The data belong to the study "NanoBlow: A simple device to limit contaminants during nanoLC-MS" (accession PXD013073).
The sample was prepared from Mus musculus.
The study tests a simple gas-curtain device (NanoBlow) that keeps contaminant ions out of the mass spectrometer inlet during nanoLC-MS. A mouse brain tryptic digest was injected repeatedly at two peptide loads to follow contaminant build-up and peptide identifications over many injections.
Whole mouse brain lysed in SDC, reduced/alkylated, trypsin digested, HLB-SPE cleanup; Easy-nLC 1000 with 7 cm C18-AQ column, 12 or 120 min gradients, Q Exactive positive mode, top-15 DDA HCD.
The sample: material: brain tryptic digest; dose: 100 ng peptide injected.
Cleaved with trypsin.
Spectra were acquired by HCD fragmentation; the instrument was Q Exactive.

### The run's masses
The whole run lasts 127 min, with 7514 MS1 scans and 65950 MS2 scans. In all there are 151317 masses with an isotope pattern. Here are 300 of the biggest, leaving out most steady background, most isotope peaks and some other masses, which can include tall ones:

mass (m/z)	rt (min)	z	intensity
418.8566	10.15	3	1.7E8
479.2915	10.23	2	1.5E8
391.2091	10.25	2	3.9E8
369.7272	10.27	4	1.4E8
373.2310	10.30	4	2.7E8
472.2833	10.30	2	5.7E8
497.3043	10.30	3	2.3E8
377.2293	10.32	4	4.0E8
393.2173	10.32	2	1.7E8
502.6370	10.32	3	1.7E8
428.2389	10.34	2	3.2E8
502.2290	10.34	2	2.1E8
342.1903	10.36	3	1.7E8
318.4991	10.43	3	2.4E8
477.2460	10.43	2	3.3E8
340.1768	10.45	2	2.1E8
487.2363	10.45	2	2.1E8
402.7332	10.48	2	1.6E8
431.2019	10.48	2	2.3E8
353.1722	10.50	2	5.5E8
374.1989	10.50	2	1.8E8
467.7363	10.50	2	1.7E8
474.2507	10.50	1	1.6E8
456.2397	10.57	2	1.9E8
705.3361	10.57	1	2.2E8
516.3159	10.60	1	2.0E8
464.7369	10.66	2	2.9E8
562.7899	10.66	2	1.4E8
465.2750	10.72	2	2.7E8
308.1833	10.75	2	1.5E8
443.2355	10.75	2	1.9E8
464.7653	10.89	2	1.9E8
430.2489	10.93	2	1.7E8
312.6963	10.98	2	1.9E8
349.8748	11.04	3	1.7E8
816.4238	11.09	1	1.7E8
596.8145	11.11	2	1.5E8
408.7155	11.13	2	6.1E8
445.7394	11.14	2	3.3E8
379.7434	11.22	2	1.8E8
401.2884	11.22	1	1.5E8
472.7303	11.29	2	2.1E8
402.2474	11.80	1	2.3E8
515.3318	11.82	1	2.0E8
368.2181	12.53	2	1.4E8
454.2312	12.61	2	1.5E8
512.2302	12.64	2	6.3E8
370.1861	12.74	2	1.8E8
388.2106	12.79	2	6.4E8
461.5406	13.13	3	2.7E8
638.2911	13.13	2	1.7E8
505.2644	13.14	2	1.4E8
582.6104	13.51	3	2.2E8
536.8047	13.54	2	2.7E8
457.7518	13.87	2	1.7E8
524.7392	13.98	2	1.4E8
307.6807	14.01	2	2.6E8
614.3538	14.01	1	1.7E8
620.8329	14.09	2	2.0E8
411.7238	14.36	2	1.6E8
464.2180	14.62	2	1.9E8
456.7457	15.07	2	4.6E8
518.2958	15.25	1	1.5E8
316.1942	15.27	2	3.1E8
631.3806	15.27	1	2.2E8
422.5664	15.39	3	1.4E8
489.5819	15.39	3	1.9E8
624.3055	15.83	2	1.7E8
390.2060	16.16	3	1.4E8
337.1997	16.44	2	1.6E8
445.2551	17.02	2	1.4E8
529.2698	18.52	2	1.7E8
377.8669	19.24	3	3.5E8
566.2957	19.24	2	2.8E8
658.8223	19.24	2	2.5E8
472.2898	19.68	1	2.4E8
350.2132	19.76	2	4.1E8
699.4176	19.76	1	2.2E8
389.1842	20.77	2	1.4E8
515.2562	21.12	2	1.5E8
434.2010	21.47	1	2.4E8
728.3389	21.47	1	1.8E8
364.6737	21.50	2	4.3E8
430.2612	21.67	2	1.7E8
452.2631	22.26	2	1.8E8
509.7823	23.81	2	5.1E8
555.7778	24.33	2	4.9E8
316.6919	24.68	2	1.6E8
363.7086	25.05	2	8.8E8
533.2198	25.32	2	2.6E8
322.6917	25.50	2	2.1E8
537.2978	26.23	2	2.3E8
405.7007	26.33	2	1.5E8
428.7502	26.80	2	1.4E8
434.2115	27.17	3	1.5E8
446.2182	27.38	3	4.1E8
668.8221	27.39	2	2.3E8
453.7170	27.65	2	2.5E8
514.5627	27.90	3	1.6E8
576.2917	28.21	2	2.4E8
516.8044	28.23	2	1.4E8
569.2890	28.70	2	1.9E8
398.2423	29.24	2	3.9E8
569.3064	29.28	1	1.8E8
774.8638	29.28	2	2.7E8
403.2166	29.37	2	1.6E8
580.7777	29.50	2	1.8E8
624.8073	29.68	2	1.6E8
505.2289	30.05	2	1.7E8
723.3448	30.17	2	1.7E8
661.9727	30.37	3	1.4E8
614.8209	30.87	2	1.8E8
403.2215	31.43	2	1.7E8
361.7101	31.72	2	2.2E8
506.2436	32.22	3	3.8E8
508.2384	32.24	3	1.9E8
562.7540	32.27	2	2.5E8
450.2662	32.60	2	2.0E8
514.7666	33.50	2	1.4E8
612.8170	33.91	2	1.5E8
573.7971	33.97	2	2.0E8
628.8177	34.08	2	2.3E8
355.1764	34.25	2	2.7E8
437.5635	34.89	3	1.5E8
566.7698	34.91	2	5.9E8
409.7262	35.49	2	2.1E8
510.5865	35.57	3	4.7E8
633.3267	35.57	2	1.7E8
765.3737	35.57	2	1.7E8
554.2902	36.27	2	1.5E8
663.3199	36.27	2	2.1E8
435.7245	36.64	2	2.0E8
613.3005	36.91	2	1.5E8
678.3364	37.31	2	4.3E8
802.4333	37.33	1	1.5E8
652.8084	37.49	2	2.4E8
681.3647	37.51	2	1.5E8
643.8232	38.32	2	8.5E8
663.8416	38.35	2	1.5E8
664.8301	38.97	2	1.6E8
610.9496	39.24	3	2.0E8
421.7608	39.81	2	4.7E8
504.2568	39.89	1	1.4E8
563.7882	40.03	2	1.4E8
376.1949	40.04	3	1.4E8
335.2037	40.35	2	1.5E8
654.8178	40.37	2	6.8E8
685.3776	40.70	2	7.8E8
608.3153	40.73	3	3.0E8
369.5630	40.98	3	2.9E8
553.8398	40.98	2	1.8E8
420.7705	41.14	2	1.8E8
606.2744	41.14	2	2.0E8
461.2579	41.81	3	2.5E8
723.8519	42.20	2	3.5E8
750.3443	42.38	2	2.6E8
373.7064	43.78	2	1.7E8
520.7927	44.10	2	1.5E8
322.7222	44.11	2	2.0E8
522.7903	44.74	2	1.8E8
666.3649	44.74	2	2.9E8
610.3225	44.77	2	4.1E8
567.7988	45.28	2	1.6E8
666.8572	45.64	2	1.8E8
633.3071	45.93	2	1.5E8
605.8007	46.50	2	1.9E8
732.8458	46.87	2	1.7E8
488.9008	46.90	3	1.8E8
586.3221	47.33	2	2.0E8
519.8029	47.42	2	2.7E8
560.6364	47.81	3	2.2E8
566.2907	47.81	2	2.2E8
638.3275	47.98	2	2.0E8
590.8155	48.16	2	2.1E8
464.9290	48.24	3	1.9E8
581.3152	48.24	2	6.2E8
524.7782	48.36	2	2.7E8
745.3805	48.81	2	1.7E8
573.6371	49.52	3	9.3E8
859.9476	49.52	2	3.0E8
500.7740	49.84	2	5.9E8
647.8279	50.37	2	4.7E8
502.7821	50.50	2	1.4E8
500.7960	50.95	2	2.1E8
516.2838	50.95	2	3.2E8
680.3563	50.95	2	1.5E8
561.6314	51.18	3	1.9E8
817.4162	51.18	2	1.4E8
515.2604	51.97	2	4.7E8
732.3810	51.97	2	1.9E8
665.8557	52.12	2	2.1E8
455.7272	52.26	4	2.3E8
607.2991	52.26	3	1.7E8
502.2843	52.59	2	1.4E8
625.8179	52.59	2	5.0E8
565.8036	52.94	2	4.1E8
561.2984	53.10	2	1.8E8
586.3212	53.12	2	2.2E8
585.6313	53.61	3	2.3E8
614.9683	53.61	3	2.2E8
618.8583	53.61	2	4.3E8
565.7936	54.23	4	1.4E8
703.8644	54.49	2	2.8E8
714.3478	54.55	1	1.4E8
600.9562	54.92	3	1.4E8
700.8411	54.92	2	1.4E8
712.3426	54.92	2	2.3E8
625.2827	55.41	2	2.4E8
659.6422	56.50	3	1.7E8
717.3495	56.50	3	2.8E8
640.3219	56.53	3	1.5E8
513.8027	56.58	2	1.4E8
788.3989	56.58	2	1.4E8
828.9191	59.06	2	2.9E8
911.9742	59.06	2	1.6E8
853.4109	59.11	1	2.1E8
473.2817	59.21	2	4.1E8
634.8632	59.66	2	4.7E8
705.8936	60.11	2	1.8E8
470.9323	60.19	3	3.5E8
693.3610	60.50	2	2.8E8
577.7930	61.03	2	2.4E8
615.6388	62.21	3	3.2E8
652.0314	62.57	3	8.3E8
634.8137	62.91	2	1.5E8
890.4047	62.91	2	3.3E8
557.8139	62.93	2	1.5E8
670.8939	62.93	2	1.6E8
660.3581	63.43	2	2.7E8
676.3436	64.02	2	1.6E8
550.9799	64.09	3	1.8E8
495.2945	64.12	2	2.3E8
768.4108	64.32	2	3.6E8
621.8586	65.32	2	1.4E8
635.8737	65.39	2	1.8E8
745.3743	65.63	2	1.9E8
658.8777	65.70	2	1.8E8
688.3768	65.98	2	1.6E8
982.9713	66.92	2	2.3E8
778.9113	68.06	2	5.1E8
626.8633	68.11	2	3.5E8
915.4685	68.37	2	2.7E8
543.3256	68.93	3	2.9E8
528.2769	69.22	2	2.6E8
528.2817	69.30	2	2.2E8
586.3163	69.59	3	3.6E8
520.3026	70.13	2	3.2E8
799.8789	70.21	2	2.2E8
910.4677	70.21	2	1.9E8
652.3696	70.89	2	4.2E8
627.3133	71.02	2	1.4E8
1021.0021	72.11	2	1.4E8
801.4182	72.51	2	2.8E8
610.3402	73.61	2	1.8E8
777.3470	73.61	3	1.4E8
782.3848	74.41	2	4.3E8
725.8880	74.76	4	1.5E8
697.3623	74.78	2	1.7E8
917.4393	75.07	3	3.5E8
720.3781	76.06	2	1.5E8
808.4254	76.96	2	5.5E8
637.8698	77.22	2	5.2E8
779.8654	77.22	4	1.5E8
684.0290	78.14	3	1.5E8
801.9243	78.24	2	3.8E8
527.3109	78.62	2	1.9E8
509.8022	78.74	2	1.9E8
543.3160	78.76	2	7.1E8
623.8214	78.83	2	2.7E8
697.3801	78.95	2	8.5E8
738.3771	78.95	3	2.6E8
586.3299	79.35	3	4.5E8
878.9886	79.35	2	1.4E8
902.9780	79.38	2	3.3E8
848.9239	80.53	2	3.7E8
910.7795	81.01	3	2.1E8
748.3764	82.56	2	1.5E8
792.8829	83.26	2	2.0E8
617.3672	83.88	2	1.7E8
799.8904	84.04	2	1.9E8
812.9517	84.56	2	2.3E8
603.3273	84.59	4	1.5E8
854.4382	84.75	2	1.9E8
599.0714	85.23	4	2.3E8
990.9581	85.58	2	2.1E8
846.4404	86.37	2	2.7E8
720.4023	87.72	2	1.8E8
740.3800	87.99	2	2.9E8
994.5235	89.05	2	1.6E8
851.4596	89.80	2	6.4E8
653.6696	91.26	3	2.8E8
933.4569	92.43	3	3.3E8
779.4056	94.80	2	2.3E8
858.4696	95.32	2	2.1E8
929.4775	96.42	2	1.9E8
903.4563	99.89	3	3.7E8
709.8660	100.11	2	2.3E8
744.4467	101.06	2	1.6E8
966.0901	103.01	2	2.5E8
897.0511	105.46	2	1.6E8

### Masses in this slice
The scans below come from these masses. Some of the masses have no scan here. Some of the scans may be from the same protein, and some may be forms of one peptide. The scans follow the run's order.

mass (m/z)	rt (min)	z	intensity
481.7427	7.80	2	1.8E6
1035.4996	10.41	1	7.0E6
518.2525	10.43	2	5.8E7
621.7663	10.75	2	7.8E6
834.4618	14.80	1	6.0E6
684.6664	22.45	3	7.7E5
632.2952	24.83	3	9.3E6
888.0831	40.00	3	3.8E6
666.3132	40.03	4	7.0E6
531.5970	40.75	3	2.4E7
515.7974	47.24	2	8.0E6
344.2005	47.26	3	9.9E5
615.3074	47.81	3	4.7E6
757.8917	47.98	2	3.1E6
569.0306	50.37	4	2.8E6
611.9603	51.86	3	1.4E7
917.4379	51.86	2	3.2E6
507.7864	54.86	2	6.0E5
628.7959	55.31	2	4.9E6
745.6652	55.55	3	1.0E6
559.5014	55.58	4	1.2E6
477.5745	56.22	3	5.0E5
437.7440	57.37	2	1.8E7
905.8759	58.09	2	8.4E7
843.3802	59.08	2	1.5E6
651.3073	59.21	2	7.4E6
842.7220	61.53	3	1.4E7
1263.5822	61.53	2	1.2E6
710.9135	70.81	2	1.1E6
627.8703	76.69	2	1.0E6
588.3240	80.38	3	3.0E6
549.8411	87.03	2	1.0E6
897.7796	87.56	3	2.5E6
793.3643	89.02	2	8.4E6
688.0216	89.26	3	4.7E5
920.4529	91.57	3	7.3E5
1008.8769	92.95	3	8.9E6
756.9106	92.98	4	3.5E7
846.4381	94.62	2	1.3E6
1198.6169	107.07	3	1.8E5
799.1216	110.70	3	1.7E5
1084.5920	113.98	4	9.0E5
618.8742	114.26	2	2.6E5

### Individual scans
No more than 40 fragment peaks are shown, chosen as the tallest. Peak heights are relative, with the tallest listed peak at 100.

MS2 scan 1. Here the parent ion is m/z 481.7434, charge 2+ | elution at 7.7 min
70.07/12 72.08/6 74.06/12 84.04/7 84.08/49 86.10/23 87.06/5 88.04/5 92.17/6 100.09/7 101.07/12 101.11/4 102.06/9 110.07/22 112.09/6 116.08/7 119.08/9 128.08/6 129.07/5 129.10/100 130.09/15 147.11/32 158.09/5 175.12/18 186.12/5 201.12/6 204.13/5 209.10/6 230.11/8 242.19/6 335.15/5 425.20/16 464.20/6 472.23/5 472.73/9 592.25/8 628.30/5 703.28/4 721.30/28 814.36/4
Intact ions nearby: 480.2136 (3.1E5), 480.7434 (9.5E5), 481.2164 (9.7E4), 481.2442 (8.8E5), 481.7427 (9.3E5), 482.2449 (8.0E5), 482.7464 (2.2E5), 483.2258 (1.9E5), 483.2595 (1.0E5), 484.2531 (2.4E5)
What it could be:
1) LKEQEC[Carbamidomethyl]R: highly likely
Assignments: 84.04 (imm E-H2O); 84.08 (imm K-NH3); 86.10 (imm L/I); 101.07 (imm Q); 101.11 (imm K); 102.06 (imm E); 112.09 (imm R-NH3); 158.09 (y1-NH3); 175.12 (y1); 242.19 (b2); 335.15 (y2); 425.20 (y6(2+)); 472.73 (precursor-H2O(2+)); 592.25 (y4); 703.28 (y5-H2O); 721.30 (y5)

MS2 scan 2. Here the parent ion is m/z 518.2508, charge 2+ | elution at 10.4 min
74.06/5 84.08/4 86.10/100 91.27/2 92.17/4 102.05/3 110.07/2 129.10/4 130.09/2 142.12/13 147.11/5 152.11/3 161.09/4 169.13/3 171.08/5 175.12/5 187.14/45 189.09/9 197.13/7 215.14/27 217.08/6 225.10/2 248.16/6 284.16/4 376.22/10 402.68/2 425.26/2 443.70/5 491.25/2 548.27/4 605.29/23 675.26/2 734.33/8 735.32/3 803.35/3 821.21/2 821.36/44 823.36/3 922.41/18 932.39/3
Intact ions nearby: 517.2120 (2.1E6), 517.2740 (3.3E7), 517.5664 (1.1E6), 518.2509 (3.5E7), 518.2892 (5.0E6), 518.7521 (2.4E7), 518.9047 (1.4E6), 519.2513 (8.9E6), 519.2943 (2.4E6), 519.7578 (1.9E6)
What it could be:
1) ITSEGGDGATK: almost certain
Protein: Neurofilament medium polypeptide (Nefm, P08553)
Assignments: 74.06 (imm T); 84.08 (imm K-NH3); 86.10 (imm L/I); 102.05 (imm E); 129.10 (y1-H2O); 130.09 (y1-NH3); 147.11 (y1); 161.09 (int TS-CO); 171.08 (int TS-H2O); 187.14 (a2); 189.09 (int TS); 197.13 (b2-H2O); 215.14 (b2); 217.08 (int SE); 248.16 (y2); 284.16 (b3-H2O); 376.22 (y4); 491.25 (y5); 548.27 (y6); 605.29 (y7); 734.33 (y8); 803.35 (y9-H2O); 821.36 (y9); 922.41 (y10)

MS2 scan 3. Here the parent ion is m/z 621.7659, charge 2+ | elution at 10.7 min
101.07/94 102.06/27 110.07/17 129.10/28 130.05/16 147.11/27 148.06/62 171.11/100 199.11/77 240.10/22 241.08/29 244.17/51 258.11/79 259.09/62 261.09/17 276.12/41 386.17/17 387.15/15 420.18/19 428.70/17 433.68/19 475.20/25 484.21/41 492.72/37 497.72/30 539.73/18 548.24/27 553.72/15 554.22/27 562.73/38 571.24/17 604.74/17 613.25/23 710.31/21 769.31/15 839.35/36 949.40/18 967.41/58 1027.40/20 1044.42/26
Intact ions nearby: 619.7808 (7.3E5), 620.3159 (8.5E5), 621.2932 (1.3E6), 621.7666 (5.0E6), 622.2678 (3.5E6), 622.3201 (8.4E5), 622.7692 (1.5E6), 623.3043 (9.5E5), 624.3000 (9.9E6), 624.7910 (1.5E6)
What it could be:
1) TPSASHEEQQE: almost certain
Protein: Small glutamine-rich tetratricopeptide repeat-containing protein alpha (Sgta, Q8BJU0)
Assignments: 101.07 (imm Q); 102.06 (imm E); 110.07 (imm H); 130.05 (y1-H2O); 148.06 (y1); 171.11 (a2); 199.11 (b2); 258.11 (y2-H2O); 259.09 (y2-NH3); 276.12 (y2); 386.17 (y3-H2O); 387.15 (y3-NH3); 420.18 (b8(2+)); 475.20 (b9-H2O(2+)); 484.21 (b9(2+)); 539.73 (b10-NH3(2+)); 548.24 (b10(2+)); 562.73 (y10-NH3(2+)); 571.24 (y10(2+)); 613.25 (precursor-NH3(2+)); 710.31 (b7); 839.35 (b8); 949.40 (b9-H2O); 967.41 (b9); 1027.40 (y9-NH3); 1044.42 (y9)

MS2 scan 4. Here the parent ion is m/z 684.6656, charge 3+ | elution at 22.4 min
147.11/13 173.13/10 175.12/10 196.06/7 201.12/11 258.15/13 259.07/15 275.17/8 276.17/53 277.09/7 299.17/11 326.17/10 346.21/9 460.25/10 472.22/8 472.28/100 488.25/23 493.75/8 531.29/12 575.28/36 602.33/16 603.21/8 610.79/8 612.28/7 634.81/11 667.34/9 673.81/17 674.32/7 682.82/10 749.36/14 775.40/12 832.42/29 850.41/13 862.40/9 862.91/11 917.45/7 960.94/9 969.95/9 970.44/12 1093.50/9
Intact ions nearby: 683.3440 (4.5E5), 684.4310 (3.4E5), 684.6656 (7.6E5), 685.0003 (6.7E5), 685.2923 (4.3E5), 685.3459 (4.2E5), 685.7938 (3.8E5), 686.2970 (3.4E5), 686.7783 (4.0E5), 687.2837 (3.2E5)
What it could be:
1) LSQSVHHGASSEGSLSPDTR: almost certain
Protein: Actin-binding protein WASF3 (Wasf3, Q8VHI6)
Assignments: 173.13 (a2); 175.12 (y1); 201.12 (b2); 258.15 (int GSL); 276.17 (y2); 488.25 (y4); 493.75 (b10-H2O(2+)); 575.28 (y5); 610.79 (b12(2+)); 673.81 (b14-H2O(2+)); 682.82 (b14(2+)); 775.40 (y7); 832.42 (y8); 862.40 (y17(2+)); 862.91 (y17(2+)+i); 960.94 (y19-H2O(2+)); 969.95 (y19(2+))

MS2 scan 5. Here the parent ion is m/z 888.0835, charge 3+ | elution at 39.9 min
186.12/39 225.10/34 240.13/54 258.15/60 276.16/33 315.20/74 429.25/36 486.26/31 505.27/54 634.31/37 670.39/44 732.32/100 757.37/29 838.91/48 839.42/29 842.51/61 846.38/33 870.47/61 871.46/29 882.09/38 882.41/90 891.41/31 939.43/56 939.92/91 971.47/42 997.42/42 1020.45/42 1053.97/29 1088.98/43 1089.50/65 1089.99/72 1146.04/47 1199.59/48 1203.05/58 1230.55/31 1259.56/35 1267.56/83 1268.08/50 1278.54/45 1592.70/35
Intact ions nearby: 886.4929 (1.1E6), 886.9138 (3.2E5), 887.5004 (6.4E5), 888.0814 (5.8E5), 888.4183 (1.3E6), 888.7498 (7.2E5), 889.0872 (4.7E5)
What it could be:
1) KEDIAIN[Deamidated]GEVEGKEEEEQETQEK: highly likely
Protein: Neurofilament medium polypeptide (Nefm, P08553)
Assignments: 186.12 (int GK); 240.13 (b2-H2O); 258.15 (b2); 276.16 (y2); 486.26 (b4); 505.27 (y4); 634.31 (y5); 670.39 (b6); 732.32 (y12(2+)); 757.37 (b14(2+)); 846.38 (y14(2+)); 882.41 (precursor-NH3(3+)); 891.41 (y7); 939.43 (y16(2+)); 939.92 (y16(2+)+i); 971.47 (b9); 1020.45 (y8); 1088.98 (y19(2+)); 1199.59 (b11); 1203.05 (y21(2+)); 1267.56 (y22(2+)); 1278.54 (y10); 1592.70 (y13)

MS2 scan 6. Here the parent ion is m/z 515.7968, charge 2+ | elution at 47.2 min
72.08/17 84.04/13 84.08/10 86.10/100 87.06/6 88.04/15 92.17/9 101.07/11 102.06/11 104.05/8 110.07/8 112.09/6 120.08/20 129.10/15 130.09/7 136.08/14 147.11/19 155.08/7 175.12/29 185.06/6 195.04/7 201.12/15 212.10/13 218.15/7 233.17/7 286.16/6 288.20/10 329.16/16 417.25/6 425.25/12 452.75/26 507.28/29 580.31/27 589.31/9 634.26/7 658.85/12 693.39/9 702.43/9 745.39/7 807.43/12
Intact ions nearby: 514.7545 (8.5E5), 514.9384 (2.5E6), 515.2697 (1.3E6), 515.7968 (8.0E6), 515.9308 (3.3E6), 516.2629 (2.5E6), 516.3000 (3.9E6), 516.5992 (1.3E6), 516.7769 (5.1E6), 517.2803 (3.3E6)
What it could be:
1) RGDFIPGLR: almost certain
Protein: Pyruvate dehydrogenase E1 component subunit alpha, somatic form, mitochondrial (Pdha1, P35486)
Assignments: 86.10 (imm L/I); 88.04 (imm D); 112.09 (imm R-NH3); 120.08 (imm F); 155.08 (int PG); 175.12 (y1); 286.16 (b5-H2O(2+)); 288.20 (y2); 329.16 (b3); 425.25 (y4-NH3); 507.28 (precursor-NH3(2+)); 589.31 (b5); 702.43 (y6)
Apparently also in the isolation window: AGPNIYELR, 2+, precursor 516.78. Ions: 417.25 (y3); 580.31 (y4); 693.39 (y5); 807.43 (y6)

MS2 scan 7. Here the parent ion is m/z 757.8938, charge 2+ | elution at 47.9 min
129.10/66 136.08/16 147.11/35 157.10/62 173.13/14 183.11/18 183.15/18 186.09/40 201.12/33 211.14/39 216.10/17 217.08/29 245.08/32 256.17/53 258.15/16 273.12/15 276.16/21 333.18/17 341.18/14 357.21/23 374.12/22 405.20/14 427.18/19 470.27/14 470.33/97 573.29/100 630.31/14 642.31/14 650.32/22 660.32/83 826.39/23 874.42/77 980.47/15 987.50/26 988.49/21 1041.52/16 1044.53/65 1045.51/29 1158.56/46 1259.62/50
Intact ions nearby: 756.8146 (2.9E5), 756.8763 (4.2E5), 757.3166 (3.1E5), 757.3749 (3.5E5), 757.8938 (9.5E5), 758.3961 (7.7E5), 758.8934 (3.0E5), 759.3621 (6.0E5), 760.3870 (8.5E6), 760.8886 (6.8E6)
What it could be:
1) GVVTNGLDVSPAEEK: almost certain
Protein: Neurofilament medium polypeptide (Nefm, P08553)
Assignments: 129.10 (a2); 147.11 (y1); 157.10 (b2); 173.13 (int VT-CO); 183.11 (int VT-H2O); 201.12 (int VT); 216.10 (int TN); 256.17 (b3); 258.15 (y2-H2O); 273.12 (int TNG); 276.16 (y2); 357.21 (b4); 405.20 (y3); 427.18 (int PAEE); 573.29 (y5); 630.31 (y12(2+)); 642.31 (y6-H2O); 660.32 (y6); 874.42 (y8); 987.50 (y9); 1044.53 (y10); 1158.56 (y11); 1259.62 (y12)

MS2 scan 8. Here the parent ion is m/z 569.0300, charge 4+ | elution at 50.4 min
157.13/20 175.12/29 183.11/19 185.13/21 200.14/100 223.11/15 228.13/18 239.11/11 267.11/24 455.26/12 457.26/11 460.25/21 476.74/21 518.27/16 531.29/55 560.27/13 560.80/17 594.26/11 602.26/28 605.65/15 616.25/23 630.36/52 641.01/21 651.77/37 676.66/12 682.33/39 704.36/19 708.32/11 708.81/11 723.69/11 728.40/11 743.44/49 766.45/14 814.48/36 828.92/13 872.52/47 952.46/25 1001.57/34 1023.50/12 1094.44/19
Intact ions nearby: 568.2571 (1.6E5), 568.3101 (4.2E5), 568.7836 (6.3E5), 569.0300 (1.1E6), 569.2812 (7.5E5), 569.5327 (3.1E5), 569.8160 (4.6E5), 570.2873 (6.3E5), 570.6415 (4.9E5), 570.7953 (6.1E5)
What it could be:
1) NIDDGTSDRPYSHALVAGIDR picked at isotope +1: less likely
2) NIDDGTSDR[Deamidated]PYSHALVAGIDR: less likely
Protein: Large ribosomal subunit protein eL27 (Rpl27, P61358), if the peptide is right
Assignments under the best match: 157.13 (int AL-CO); 175.12 (y1); 185.13 (int AL); 200.14 (a2); 228.13 (b2); 460.25 (y4); 531.29 (y5); 605.65 (y17(3+)); 630.36 (y6); 682.33 (y19(3+)); 743.44 (y7); 814.48 (y8)

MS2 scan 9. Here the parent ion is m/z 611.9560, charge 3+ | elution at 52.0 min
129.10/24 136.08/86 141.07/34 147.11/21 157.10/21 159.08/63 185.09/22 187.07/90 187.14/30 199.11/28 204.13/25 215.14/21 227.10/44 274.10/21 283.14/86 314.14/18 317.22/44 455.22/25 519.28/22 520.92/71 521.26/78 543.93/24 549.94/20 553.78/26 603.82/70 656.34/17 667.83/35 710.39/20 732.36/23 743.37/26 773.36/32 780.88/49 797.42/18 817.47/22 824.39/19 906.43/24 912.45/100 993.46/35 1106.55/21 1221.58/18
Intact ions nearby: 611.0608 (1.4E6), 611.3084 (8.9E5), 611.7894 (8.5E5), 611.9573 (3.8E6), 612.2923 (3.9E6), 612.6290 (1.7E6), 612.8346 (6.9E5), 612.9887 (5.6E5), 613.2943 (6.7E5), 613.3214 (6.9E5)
What it could be:
1) GESPELDLSYSHSDLGK: almost certain
Protein: Myelin-associated glycoprotein (Mag, P20917)
Assignments: 129.10 (y1-H2O); 136.08 (imm Y); 147.11 (y1); 157.10 (int SP-CO); 159.08 (a2); 185.09 (int SP); 187.07 (b2); 199.11 (int PE-CO); 204.13 (y2); 227.10 (int PE); 274.10 (b3); 314.14 (int ESP); 317.22 (y3); 455.22 (int PELD); 519.28 (y5); 520.92 (y14(3+)); 521.26 (y14(3+)+i); 549.94 (y15(3+)); 553.78 (y10(2+)); 656.34 (y6); 667.83 (y12(2+)); 732.36 (y13(2+)); 743.37 (y7); 780.88 (y14(2+)); 824.39 (y15(2+)); 906.43 (y8); 993.46 (y9); 1106.55 (y10); 1221.58 (y11)

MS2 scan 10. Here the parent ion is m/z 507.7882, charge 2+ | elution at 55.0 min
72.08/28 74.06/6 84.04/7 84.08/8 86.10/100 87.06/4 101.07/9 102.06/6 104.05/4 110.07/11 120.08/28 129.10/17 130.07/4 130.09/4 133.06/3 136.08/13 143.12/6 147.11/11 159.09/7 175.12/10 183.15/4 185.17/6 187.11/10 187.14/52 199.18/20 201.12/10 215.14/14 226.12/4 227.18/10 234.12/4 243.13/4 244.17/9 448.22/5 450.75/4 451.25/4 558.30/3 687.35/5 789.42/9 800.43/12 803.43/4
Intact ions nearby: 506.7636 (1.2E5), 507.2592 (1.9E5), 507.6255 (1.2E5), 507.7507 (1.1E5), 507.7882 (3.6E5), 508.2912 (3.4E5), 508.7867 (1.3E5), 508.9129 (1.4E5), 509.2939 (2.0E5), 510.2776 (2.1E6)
What it could be:
1) TILEWQPK: almost certain
Protein: Tissue factor (F3, P20352)
Assignments: 74.06 (a1); 84.04 (imm E-H2O); 84.08 (imm K-NH3); 86.10 (imm L/I); 101.07 (imm Q); 102.06 (imm E); 129.10 (y1-H2O); 130.09 (y1-NH3); 147.11 (y1); 159.09 (imm W); 187.14 (a2); 199.18 (int IL-CO); 215.14 (b2); 226.12 (int QP); 227.18 (int IL); 243.13 (int LE); 244.17 (y2); 558.30 (y4); 687.35 (y5); 800.43 (y6)

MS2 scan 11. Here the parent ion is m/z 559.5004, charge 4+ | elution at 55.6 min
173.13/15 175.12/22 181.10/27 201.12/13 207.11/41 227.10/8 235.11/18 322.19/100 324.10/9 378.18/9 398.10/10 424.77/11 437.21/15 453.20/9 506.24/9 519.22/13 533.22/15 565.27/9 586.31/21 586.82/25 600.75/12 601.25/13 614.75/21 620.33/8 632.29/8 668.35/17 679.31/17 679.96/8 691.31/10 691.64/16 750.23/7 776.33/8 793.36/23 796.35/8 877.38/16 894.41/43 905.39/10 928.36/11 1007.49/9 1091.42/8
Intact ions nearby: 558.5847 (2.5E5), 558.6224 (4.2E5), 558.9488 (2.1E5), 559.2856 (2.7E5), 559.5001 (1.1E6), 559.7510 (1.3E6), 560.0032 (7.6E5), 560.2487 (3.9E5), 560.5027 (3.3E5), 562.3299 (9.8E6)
What it could be:
1) YC[Carbamidomethyl]C[Carbamidomethyl]EHLLDHITNNQDFR: almost certain
Protein: Protein phosphatase 1A (Ppm1a, P49443)
Assignments: 175.12 (y1); 322.19 (y2); 324.10 (b2); 437.21 (y3); 565.27 (y4); 614.75 (b9(2+)); 679.31 (y5); 691.31 (y16(3+)); 691.64 (y16(3+)+i); 750.23 (b5); 776.33 (y6-NH3); 793.36 (y6); 877.38 (y7-NH3); 894.41 (y7); 1007.49 (y8); 1091.42 (b8)

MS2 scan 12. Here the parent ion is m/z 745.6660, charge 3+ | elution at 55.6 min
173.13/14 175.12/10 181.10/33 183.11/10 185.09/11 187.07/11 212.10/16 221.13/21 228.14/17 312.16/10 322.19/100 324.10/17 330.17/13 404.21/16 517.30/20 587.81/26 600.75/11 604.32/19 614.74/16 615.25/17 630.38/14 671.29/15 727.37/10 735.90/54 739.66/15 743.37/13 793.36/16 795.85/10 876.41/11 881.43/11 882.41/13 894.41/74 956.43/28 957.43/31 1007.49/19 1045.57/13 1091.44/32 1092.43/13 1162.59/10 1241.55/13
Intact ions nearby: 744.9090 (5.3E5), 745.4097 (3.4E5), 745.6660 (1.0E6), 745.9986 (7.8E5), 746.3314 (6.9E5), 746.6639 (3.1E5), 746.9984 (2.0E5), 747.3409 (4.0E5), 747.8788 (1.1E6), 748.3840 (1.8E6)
Same neutral mass as scan 11, at another charge and at about the same time. The peaks in common include scan 11's b2, b8, b9(2+), y1, y2, y6, y7 and y8.
What it could be:
1) YC[Carbamidomethyl]C[Carbamidomethyl]EHLLDHITNNQDFR: almost certain
Protein: Protein phosphatase 1A (Ppm1a, P49443)
Assignments: 175.12 (y1); 322.19 (y2); 324.10 (b2); 614.74 (b9(2+)); 615.25 (b9(2+)+i); 671.29 (b10(2+)); 739.66 (precursor-H2O(3+)); 743.37 (y12(2+)); 793.36 (y6); 876.41 (y14(2+)); 894.41 (y7); 956.43 (y15(2+)); 1007.49 (y8); 1091.44 (b8); 1241.55 (y10-H2O)

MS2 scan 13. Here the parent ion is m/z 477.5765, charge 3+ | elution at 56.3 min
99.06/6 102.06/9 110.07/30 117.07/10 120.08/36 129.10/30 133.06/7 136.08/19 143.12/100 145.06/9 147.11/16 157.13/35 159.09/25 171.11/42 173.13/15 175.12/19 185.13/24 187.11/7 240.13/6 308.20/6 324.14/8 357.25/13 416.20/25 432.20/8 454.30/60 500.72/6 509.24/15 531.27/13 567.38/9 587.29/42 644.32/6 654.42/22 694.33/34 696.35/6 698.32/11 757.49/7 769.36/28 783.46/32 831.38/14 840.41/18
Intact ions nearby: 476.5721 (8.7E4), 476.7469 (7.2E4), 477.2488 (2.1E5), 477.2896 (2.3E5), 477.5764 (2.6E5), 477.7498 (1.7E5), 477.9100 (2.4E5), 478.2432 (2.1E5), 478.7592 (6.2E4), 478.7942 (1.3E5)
What it could be:
1) GSIGVWHYVC[Carbamidomethyl]PR: almost certain
Protein: Sodium-dependent neutral amino acid transporter SLC6A17 (Slc6a17, Q8BJI1)
Assignments: 110.07 (imm H); 117.07 (a2); 136.08 (imm Y); 145.06 (b2); 159.09 (imm W); 175.12 (y1); 240.13 (b3-H2O); 416.20 (y6(2+)); 432.20 (y3); 500.72 (y7-NH3(2+)); 509.24 (y7(2+)); 531.27 (y4); 587.29 (y9(2+)); 694.33 (y5)

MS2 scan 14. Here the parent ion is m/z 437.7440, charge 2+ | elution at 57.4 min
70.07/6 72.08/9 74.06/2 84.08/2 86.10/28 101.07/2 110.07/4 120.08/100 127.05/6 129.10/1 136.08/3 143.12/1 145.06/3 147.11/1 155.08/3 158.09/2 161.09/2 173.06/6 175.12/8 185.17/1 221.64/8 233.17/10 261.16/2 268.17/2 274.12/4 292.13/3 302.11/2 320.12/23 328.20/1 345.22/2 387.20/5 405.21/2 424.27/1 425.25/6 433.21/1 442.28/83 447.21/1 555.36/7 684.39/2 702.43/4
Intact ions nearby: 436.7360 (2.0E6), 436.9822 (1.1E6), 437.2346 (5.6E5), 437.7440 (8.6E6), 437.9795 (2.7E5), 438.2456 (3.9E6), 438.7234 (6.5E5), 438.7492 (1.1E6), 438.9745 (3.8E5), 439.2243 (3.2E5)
Against scan 6, this peptide measures about 156.11 Da lighter. Shared peaks include scan 6's y1 and y6. Shifted by that mass: that scan's b3 to 173.06 (b2 here), b5 to 433.21 (b4 here).
What it could be:
1) GDFIPGLR: almost certain
Protein: Pyruvate dehydrogenase E1 component subunit alpha, somatic form, mitochondrial (Pdha1, P35486)
Assignments: 70.07 (imm P); 86.10 (imm L/I); 120.08 (imm F); 145.06 (a2); 155.08 (int PG); 158.09 (y1-NH3); 173.06 (b2); 175.12 (y1); 221.64 (y4(2+)); 233.17 (int FI-CO); 261.16 (int FI); 268.17 (int IPG); 292.13 (a3); 302.11 (b3-H2O); 320.12 (b3); 328.20 (y3-NH3); 345.22 (y3); 405.21 (a4); 424.27 (y4-H2O); 425.25 (y4-NH3); 433.21 (b4); 442.28 (y4); 555.36 (y5); 702.43 (y6)

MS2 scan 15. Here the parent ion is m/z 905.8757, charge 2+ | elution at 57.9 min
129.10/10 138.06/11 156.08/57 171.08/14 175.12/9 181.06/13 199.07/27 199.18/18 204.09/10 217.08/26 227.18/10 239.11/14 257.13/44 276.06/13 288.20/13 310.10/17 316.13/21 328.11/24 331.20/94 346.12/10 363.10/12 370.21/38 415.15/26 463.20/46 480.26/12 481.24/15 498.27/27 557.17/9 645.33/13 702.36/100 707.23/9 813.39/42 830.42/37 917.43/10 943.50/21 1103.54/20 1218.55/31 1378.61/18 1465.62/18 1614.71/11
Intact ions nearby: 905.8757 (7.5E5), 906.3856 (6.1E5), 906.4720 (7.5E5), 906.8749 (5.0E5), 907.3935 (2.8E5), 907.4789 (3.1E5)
What it could be:
1) ESESC[Carbamidomethyl]DC[Carbamidomethyl]LQGFQLTH: almost certain
Protein: Tubulin beta-2A chain (Tubb2a, Q7TMM9) (or a close relative)
Assignments: 156.08 (y1); 199.07 (b2-H2O); 217.08 (b2); 239.11 (y2-H2O); 257.13 (y2); 276.06 (int C[Carbamidomethyl]D); 328.11 (b3-H2O); 346.12 (b3); 363.10 (int SC[Carbamidomethyl]D); 370.21 (y3); 415.15 (b4-H2O); 480.26 (y4-H2O); 481.24 (y4-NH3); 498.27 (y4); 645.33 (y5); 702.36 (y6); 813.39 (y7-NH3); 830.42 (y7); 943.50 (y8); 1103.54 (y9); 1218.55 (y10); 1465.62 (y12)

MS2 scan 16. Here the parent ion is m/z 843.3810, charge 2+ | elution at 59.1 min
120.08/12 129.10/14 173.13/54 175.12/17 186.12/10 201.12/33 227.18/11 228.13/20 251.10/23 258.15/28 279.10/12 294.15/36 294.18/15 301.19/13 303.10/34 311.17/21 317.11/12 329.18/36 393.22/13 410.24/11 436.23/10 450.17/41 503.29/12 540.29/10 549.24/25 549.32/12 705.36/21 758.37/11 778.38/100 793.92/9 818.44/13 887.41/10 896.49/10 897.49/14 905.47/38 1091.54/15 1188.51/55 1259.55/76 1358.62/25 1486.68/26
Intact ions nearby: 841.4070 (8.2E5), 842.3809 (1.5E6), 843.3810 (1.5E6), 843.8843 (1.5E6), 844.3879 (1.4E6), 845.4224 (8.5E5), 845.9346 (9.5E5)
What it could be:
1) DYSNDWSLSDTVQR: almost certain
Protein: Spermatogenesis-defective protein 39 homolog (Vipas39, Q8BGQ1)
Assignments: 175.12 (y1); 251.10 (a2); 279.10 (b2); 503.29 (y4); 705.36 (y6); 818.44 (y7); 905.47 (y8); 1091.54 (y9)

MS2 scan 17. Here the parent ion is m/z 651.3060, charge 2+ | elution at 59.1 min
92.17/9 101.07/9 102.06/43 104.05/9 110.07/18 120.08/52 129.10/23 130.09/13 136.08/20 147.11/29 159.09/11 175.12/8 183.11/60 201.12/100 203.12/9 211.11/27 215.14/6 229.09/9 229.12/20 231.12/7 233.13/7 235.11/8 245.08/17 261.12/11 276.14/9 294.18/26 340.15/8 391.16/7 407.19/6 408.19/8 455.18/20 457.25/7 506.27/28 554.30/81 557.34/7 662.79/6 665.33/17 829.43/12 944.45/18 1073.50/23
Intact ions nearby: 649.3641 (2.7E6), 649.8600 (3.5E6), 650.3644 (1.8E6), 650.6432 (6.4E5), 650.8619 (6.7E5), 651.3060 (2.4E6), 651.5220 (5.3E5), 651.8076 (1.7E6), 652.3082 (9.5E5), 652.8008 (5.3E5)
What it could be:
1) EVEDFQPYFK: almost certain
Protein: Peroxiredoxin-like 2A (Prxl2a, Q9CYH2)
Assignments: 101.07 (imm Q); 102.06 (a1); 120.08 (imm F); 129.10 (y1-H2O); 130.09 (y1-NH3); 136.08 (imm Y); 147.11 (y1); 201.12 (a2); 211.11 (b2-H2O); 229.12 (b2); 233.13 (int PY-CO); 245.08 (int ED); 261.12 (int PY); 276.14 (int FQ); 294.18 (y2); 340.15 (b3-H2O); 391.16 (int DFQ); 408.19 (int PYF); 455.18 (b4-H2O); 457.25 (y3); 554.30 (y4); 665.33 (y5-NH3); 829.43 (y6); 944.45 (y7); 1073.50 (y8)

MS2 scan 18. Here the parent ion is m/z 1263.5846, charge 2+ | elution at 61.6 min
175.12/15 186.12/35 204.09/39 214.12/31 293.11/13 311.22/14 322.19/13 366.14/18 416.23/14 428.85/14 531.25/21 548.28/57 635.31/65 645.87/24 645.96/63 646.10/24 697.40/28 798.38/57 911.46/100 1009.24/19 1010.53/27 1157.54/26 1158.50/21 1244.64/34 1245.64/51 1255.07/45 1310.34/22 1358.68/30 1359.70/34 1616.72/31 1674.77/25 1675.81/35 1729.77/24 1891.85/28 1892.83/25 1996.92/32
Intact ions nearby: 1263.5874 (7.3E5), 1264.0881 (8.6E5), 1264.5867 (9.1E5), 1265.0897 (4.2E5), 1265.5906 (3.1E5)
What it could be:
1) NVTESSSFSGGDNPHVLYSPEFR: almost certain
Protein: Myelin-associated glycoprotein (Mag, P20917)
Assignments: 175.12 (y1); 186.12 (a2); 214.12 (b2); 322.19 (y2); 531.25 (b5); 548.28 (y4); 635.31 (y5); 798.38 (y6); 911.46 (y7); 1010.53 (y8); 1244.64 (y10); 1245.64 (y10+i); 1255.07 (precursor-NH3(2+)); 1358.68 (y11); 1674.77 (y15); 1891.85 (b18)

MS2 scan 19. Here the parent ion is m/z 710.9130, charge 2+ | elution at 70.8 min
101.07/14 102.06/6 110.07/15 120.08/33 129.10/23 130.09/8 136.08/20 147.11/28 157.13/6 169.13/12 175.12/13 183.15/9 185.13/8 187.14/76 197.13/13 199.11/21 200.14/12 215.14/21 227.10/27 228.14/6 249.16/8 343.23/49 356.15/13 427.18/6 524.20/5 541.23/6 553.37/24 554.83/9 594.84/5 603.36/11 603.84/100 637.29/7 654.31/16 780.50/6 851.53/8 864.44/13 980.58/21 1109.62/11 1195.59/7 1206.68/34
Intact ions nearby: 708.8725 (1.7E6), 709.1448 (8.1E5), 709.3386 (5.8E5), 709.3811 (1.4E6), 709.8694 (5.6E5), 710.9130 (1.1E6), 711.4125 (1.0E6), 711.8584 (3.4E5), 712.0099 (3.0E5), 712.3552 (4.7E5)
What it could be:
1) TIPEEANIPIPVK: almost certain
Protein: Peptidyl-glycine alpha-amidating monooxygenase (Pam, P97467)
Assignments: 102.06 (imm E); 129.10 (y1-H2O); 130.09 (y1-NH3); 147.11 (y1); 187.14 (a2); 197.13 (b2-H2O); 199.11 (int PE-CO); 200.14 (int NI-CO); 215.14 (b2); 227.10 (int PE); 228.14 (int NI); 343.23 (y3); 356.15 (int PEE); 427.18 (int PEEA); 541.23 (int PEEAN); 553.37 (y5); 594.84 (y11-H2O(2+)); 603.84 (y11(2+)); 654.31 (int PEEANI); 780.50 (y7); 851.53 (y8); 980.58 (y9); 1109.62 (y10); 1206.68 (y11)

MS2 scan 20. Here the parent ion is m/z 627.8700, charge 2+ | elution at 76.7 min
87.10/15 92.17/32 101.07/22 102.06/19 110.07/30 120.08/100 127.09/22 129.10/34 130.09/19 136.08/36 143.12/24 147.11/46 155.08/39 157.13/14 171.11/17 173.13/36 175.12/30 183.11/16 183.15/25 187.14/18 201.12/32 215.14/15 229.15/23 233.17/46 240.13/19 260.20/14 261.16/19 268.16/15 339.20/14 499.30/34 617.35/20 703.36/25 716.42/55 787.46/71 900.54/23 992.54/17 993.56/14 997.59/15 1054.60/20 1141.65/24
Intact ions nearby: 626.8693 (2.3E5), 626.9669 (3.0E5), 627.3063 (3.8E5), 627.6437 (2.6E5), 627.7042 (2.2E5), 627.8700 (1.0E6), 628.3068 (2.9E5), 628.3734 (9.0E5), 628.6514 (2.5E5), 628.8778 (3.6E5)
What it could be:
1) LSGPLAVEEVLK: almost certain
Protein: [F-actin]-monooxygenase MICAL3 (Mical3, Q8CJ19)
Assignments: 102.06 (imm E); 129.10 (y1-H2O); 130.09 (y1-NH3); 147.11 (y1); 173.13 (a2); 183.11 (b2-H2O); 201.12 (b2); 240.13 (b3-H2O); 260.20 (y2); 268.16 (int GPL); 339.20 (int GPLA); 499.30 (y9(2+)); 617.35 (y5); 716.42 (y6); 787.46 (y7); 900.54 (y8); 997.59 (y9); 1054.60 (y10); 1141.65 (y11)

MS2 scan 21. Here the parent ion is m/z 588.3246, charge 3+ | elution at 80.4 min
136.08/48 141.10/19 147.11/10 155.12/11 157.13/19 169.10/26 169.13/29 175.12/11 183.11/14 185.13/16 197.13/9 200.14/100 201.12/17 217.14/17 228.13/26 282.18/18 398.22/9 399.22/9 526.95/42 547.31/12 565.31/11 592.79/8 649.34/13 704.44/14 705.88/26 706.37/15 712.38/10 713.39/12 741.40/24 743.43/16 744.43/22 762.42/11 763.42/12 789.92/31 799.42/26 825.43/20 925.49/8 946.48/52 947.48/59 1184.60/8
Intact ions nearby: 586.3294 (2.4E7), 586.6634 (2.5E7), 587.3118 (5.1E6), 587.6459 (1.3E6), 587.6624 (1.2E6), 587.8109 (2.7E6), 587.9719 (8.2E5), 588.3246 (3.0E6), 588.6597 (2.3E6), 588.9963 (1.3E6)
What it could be:
1) IAPALISSGISVVEQEK plus a sodium ion in place of a proton (+21.982 Da), site not determined: about even
Protein: Gamma-enolase (Eno2, P17183), if the peptide is right
Assignments: 147.11 (y1); 157.13 (a2); 185.13 (b2); 282.18 (b3); 526.95 (y15(3+)); 592.79 (y11(2+)); 649.34 (y12(2+)); 705.88 (y13(2+)); 741.40 (y14(2+)); 789.92 (y15(2+))

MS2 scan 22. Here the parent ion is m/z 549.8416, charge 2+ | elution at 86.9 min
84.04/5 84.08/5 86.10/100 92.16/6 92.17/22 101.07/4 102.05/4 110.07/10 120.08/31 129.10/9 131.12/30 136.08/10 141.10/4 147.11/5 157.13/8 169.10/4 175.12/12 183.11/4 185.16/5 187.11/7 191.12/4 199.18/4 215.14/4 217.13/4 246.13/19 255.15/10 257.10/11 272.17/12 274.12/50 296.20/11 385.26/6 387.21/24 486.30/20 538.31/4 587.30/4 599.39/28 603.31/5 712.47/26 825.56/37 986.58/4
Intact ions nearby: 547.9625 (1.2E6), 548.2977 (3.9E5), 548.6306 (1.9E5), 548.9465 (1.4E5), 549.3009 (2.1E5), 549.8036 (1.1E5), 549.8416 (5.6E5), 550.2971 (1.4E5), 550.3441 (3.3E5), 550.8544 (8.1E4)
What it could be:
1) LC[Carbamidomethyl]LLLTLPR: almost certain
Protein: WD repeat-containing protein 47 (Wdr47, Q8CGF6)
Assignments: 86.10 (imm L/I); 175.12 (y1); 215.14 (int LT); 246.13 (a2); 255.15 (y2-NH3); 272.17 (y2); 274.12 (b2); 385.26 (y3); 387.21 (b3); 486.30 (y4); 599.39 (y5); 712.47 (y6); 825.56 (y7)

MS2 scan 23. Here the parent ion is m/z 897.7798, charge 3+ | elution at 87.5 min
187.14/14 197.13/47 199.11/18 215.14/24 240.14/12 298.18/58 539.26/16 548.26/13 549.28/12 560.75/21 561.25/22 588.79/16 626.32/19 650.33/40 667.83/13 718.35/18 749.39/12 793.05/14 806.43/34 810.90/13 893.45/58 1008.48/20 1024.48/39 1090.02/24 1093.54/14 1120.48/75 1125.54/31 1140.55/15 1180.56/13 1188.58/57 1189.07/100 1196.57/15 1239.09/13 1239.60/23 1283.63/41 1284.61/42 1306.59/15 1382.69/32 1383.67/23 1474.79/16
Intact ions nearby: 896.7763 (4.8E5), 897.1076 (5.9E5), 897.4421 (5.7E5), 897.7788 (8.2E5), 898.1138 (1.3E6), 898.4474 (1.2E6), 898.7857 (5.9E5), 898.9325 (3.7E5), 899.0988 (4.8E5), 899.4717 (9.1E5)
What it could be:
1) LTTPTYGDLN[Ammonia-loss]HLVSATMSGVTTC[Carbamidomethyl]LR: more likely than not
Protein: Tubulin beta-2A chain (Tubb2a, Q7TMM9) (or a close relative), if the peptide is right
Assignments: 187.14 (a2); 197.13 (b2-H2O); 199.11 (int TP); 215.14 (b2); 298.18 (b3-H2O); 549.28 (y4); 650.33 (y5); 749.39 (y6); 806.43 (y7); 893.45 (y8); 1024.48 (y9); 1125.54 (y10); 1188.58 (y22(2+)); 1189.07 (y22(2+)+i); 1196.57 (b11); 1239.09 (y23(2+)); 1239.60 (y23(2+)+i); 1283.63 (y12); 1382.69 (y13)

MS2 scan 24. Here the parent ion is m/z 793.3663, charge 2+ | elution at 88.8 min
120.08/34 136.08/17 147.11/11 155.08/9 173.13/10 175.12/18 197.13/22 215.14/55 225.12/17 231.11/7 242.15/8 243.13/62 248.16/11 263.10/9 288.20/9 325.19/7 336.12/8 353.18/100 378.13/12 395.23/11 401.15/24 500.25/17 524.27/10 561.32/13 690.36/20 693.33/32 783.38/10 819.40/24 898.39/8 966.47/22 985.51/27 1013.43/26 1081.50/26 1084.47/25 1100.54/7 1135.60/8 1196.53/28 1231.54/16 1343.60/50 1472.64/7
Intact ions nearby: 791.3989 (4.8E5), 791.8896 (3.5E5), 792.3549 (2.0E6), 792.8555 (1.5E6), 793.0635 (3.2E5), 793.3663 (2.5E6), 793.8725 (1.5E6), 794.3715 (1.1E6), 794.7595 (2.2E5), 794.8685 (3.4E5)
What it could be:
1) IEFDDFEEC[Carbamidomethyl]LLR: almost certain
Protein: NADH dehydrogenase [ubiquinone] iron-sulfur protein 5 (Ndufs5, Q99LY9)
Assignments: 120.08 (imm F); 175.12 (y1); 215.14 (a2); 225.12 (b2-H2O); 243.13 (b2); 263.10 (int FD); 288.20 (y2); 378.13 (int FDD); 561.32 (y4); 690.36 (y5); 819.40 (y6); 966.47 (y7); 1081.50 (y8); 1196.53 (y9); 1343.60 (y10); 1472.64 (y11)

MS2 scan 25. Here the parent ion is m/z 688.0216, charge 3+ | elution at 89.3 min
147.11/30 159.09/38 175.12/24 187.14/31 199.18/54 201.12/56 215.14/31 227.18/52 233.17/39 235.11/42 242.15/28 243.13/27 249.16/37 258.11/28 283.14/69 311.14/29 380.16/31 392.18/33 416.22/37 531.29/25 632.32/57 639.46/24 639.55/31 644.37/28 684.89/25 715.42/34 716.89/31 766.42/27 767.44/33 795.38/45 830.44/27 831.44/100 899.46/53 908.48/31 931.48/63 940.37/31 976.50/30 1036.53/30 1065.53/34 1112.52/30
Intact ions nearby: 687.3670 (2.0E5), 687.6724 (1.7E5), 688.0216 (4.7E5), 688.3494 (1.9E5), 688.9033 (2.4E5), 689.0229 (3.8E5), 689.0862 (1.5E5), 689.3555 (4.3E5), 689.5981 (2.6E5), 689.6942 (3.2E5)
What it could be:
1) LYDIEQQQITDALENIR: highly likely
Protein: Lambda-crystallin homolog (Cryl1, Q99KP3)
Assignments: 175.12 (y1); 249.16 (a2); 392.18 (b3); 531.29 (y4); 644.37 (y5); 715.42 (y6); 830.44 (y7); 931.48 (y8)

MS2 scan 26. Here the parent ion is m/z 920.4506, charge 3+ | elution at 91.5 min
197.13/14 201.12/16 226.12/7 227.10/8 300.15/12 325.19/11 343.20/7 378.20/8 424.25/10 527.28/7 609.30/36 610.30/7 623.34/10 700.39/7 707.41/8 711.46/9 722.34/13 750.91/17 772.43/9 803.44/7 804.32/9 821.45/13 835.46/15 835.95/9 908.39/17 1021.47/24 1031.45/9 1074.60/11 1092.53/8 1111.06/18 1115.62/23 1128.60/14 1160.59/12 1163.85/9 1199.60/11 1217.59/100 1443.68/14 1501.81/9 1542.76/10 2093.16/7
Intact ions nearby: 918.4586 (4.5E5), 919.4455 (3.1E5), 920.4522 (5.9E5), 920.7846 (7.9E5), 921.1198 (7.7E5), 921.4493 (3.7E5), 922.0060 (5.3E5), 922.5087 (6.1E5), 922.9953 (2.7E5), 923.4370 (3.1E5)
What it could be:
1) LGELNIGMDSLGNEVPVLNQQC[Carbamidomethyl]SGSK: highly likely
Protein: WD repeat-containing protein 47 (Wdr47, Q8CGF6)
Assignments: 197.13 (int VP); 201.12 (int SL); 300.15 (b3); 378.20 (y4); 424.25 (int PVLN); 527.28 (b5); 609.30 (y11(2+)); 623.34 (b6-NH3); 908.39 (y8); 1021.47 (y9); 1199.60 (y11-H2O); 1217.59 (y11); 1443.68 (b14); 1542.76 (b15)

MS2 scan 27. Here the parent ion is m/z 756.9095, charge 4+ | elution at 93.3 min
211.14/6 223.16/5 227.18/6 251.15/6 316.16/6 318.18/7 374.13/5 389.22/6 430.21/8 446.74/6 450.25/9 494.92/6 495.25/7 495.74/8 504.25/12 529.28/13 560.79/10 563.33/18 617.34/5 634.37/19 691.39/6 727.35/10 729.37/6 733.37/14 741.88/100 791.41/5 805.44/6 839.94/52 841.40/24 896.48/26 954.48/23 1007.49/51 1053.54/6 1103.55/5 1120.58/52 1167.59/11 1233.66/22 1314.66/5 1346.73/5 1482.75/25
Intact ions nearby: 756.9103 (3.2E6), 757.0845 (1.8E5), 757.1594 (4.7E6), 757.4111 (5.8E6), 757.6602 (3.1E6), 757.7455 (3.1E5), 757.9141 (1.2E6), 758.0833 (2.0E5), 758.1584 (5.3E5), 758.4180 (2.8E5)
What it could be:
1) HIAQLAGNSDLILPVPAFNVINGGSHAGNK: almost certain
Protein: Gamma-enolase (Eno2, P17183)
Assignments: 211.14 (int LP); 223.16 (a2); 227.18 (int LI); 251.15 (b2); 316.16 (int PAF); 318.18 (y3); 374.13 (int GNSD); 389.22 (y4); 430.21 (int PAFN); 446.74 (b9(2+)); 450.25 (b4); 494.92 (y15(3+)); 495.25 (b10-H2O(2+)); 495.74 (b10-NH3(2+)); 504.25 (b10(2+)); 529.28 (int PAFNV); 560.79 (b11(2+)); 563.33 (b5); 617.34 (b12(2+)); 634.37 (b6); 691.39 (b7); 727.35 (y8); 733.37 (y15-NH3(2+)); 741.88 (y15(2+)); 791.41 (y16(2+)); 805.44 (b8); 839.94 (y17(2+)); 841.40 (y9); 896.48 (y18(2+)); 954.48 (y10); 1007.49 (b10); 1053.54 (y11); 1103.55 (b11-NH3); 1120.58 (b11); 1167.59 (y12); 1233.66 (b12); 1314.66 (y13); 1482.75 (y15)

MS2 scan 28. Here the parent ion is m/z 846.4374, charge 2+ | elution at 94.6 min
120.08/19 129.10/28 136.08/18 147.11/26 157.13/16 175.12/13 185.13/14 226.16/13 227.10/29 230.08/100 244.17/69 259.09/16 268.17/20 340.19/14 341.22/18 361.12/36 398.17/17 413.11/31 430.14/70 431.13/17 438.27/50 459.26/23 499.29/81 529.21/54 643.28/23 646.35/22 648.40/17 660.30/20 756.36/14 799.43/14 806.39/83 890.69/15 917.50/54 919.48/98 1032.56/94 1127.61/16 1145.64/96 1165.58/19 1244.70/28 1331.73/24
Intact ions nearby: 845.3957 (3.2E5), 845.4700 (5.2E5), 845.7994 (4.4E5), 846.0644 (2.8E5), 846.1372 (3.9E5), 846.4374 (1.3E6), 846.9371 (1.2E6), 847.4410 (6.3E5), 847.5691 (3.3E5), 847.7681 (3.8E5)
What it could be:
1) DNMSVILIC[Carbamidomethyl]FPSAPK: almost certain
Protein: Protein phosphatase 1A (Ppm1a, P49443)
Assignments: 120.08 (imm F); 129.10 (y1-H2O); 147.11 (y1); 226.16 (y2-H2O); 230.08 (b2); 244.17 (y2); 361.12 (b3); 430.14 (b4-H2O); 499.29 (y5); 529.21 (b5-H2O); 643.28 (b6-NH3); 646.35 (y6); 660.30 (b6); 756.36 (b7-NH3); 806.39 (y7); 919.48 (y8); 1032.56 (y9); 1145.64 (y10); 1244.70 (y11)

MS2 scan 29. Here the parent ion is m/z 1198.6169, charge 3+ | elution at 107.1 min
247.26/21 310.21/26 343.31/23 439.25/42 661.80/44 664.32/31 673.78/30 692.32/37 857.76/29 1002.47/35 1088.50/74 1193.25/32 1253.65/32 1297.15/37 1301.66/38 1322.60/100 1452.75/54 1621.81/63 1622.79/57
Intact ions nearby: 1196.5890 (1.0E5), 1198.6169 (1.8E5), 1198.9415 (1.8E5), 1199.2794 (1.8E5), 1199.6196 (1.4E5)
What it could be:
1) [Gln->pyro-Glu]-QC[Carbamidomethyl]IVAHPVNPPYYVPLVELVPHPETAPATMDR: about even
Protein: Lambda-crystallin homolog (Cryl1, Q99KP3), if the peptide is right
Assignments: 310.21 (int VPL); 439.25 (int PLVE); 661.80 (y12(2+)); 664.32 (a6); 692.32 (b6); 1002.47 (b9); 1088.50 (y10); 1253.65 (b22(2+)); 1322.60 (y12); 1452.75 (b26(2+)); 1621.81 (b14)

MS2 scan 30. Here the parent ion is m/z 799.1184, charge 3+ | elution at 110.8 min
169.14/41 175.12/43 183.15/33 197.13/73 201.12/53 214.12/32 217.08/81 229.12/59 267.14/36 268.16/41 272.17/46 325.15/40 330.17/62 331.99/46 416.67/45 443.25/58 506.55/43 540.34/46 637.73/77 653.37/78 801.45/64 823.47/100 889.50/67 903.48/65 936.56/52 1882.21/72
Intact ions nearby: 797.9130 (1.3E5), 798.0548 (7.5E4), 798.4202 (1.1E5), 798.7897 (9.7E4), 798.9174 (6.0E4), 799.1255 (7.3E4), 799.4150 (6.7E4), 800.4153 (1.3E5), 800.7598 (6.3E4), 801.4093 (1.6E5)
What it could be:
1) SEILLGYLGAPVASSIGLNGPLPR picked at isotope +1: highly likely
Protein: Mitoguardin 2 (mFLJ00199, Q6KAQ5)
Assignments: 175.12 (y1); 197.13 (int PV); 201.12 (int SI); 217.08 (b2); 268.16 (int APV); 272.17 (y2); 330.17 (b3); 443.25 (b4); 653.37 (y6); 801.45 (y17-NH3(2+)); 823.47 (y8); 889.50 (b8); 936.56 (y9)

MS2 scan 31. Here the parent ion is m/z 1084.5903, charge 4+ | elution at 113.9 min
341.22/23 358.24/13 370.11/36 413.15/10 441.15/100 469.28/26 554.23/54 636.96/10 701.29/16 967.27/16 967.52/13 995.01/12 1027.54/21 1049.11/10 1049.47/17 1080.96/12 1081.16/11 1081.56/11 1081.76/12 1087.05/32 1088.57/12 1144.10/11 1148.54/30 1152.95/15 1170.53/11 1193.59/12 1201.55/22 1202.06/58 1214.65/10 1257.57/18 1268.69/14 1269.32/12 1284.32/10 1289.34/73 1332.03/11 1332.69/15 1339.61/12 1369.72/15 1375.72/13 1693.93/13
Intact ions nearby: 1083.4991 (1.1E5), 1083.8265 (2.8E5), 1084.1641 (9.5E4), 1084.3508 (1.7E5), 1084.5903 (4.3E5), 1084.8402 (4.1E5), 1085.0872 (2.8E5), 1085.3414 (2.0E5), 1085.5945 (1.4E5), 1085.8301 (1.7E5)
What it could be: unidentified

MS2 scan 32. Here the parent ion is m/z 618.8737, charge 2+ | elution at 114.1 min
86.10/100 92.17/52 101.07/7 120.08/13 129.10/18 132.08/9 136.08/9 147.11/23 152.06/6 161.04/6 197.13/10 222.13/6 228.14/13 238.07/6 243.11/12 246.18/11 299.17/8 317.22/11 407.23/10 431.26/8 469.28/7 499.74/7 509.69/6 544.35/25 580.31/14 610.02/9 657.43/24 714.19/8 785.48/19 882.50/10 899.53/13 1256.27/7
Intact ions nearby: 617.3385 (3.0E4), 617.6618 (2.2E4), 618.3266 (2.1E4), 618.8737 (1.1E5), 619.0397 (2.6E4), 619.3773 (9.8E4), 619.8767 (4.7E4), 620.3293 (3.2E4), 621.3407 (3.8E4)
What it could be:
1) [Gln->pyro-Glu]-QLLNQILNAVK: almost certain
Protein: Brefeldin A-inhibited guanine nucleotide-exchange protein 3 (Arfgef3, Q3UGY8)
Assignments: 86.10 (imm L/I); 101.07 (imm Q); 129.10 (y1-H2O); 147.11 (y1); 197.13 (a2); 228.14 (int LN); 243.11 (int NQ); 246.18 (y2); 299.17 (int LNA); 317.22 (y3); 431.26 (y4); 469.28 (int LLNQ); 544.35 (y5); 580.31 (b5); 657.43 (y6); 785.48 (y7); 882.50 (y8-NH3); 899.53 (y8)

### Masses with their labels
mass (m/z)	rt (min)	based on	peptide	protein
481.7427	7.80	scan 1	LKEQEC[Carbamidomethyl]R	-
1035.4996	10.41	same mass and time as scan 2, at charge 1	ITSEGGDGATK	Nefm
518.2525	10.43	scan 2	ITSEGGDGATK	Nefm
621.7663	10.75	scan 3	TPSASHEEQQE	Sgta
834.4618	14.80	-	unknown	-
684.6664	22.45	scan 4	LSQSVHHGASSEGSLSPDTR	Wasf3
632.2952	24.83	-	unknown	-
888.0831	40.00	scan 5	KEDIAIN[Deamidated]GEVEGKEEEEQETQEK	Nefm
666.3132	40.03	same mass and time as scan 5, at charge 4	KEDIAIN[Deamidated]GEVEGKEEEEQETQEK	Nefm
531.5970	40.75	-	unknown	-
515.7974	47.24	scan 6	RGDFIPGLR	Pdha1
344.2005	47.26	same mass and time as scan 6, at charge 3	RGDFIPGLR	Pdha1
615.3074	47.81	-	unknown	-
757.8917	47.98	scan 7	GVVTNGLDVSPAEEK	Nefm
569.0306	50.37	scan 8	NIDDGTSDRPYSHALVAGIDR picked at isotope +1 (only a guess)	Rpl27, if the peptide is right
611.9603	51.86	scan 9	GESPELDLSYSHSDLGK	Mag
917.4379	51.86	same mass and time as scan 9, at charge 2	GESPELDLSYSHSDLGK	Mag
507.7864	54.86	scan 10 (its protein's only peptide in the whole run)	TILEWQPK	F3 (rests on one peptide)
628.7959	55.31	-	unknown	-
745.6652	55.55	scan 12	YC[Carbamidomethyl]C[Carbamidomethyl]EHLLDHITNNQDFR	Ppm1a
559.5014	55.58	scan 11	YC[Carbamidomethyl]C[Carbamidomethyl]EHLLDHITNNQDFR	Ppm1a
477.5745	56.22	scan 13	GSIGVWHYVC[Carbamidomethyl]PR	Slc6a17
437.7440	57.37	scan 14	GDFIPGLR	Pdha1
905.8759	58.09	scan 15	ESESC[Carbamidomethyl]DC[Carbamidomethyl]LQGFQLTH	Tubb2a (or a close relative)
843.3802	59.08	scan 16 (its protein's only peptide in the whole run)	DYSNDWSLSDTVQR	Vipas39 (rests on one peptide)
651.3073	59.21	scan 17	EVEDFQPYFK	Prxl2a
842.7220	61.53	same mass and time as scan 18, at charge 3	NVTESSSFSGGDNPHVLYSPEFR	Mag
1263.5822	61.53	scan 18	NVTESSSFSGGDNPHVLYSPEFR	Mag
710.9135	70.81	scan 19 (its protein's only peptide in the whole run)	TIPEEANIPIPVK	Pam (rests on one peptide)
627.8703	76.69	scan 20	LSGPLAVEEVLK	Mical3
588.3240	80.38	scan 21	IAPALISSGISVVEQEK plus a sodium ion in place of a proton (+21.982 Da), site not determined (only a guess)	Eno2, if the peptide is right
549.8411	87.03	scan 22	LC[Carbamidomethyl]LLLTLPR	Wdr47
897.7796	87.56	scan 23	LTTPTYGDLN[Ammonia-loss]HLVSATMSGVTTC[Carbamidomethyl]LR (uncertain)	Tubb2a (or a close relative), if the peptide is right
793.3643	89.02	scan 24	IEFDDFEEC[Carbamidomethyl]LLR	Ndufs5
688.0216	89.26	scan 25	LYDIEQQQITDALENIR	Cryl1
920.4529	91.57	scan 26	LGELNIGMDSLGNEVPVLNQQC[Carbamidomethyl]SGSK	Wdr47
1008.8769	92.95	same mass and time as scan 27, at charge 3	HIAQLAGNSDLILPVPAFNVINGGSHAGNK	Eno2
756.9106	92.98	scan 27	HIAQLAGNSDLILPVPAFNVINGGSHAGNK	Eno2
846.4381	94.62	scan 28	DNMSVILIC[Carbamidomethyl]FPSAPK	Ppm1a
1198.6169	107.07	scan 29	[Gln->pyro-Glu]-QC[Carbamidomethyl]IVAHPVNPPYYVPLVELVPHPETAPATMDR (uncertain)	Cryl1, if the peptide is right
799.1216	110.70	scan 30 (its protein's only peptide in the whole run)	SEILLGYLGAPVASSIGLNGPLPR picked at isotope +1	Mitoguardin 2 (Q6KAQ5) (rests on one peptide)
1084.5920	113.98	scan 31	unknown	-
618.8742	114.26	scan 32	[Gln->pyro-Glu]-QLLNQILNAVK	Arfgef3

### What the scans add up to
- Scans 2, 5 and 7: 3 peptides of Neurofilament medium polypeptide (Nefm, P08553). These scans cover residues 729-751, 760-774 and 793-803 of its 848 residues.
- Scans 6 and 14: 2 peptides of Pyruvate dehydrogenase E1 component subunit alpha, somatic form, mitochondrial (Pdha1, P35486). These scans cover residues 245-253 of its 390 residues.
- Scans 9 and 18: 2 peptides of Myelin-associated glycoprotein (Mag, P20917). These scans cover residues 541-563 and 589-605 of its 627 residues.
- Scans 11, 12 and 28: 2 peptides of Protein phosphatase 1A (Ppm1a, P49443). These scans cover residues 70-86 and 282-296 of its 382 residues.
- Scans 22 and 26: 2 peptides of WD repeat-containing protein 47 (Wdr47, Q8CGF6). These scans cover residues 137-145 and 484-509 of its 920 residues.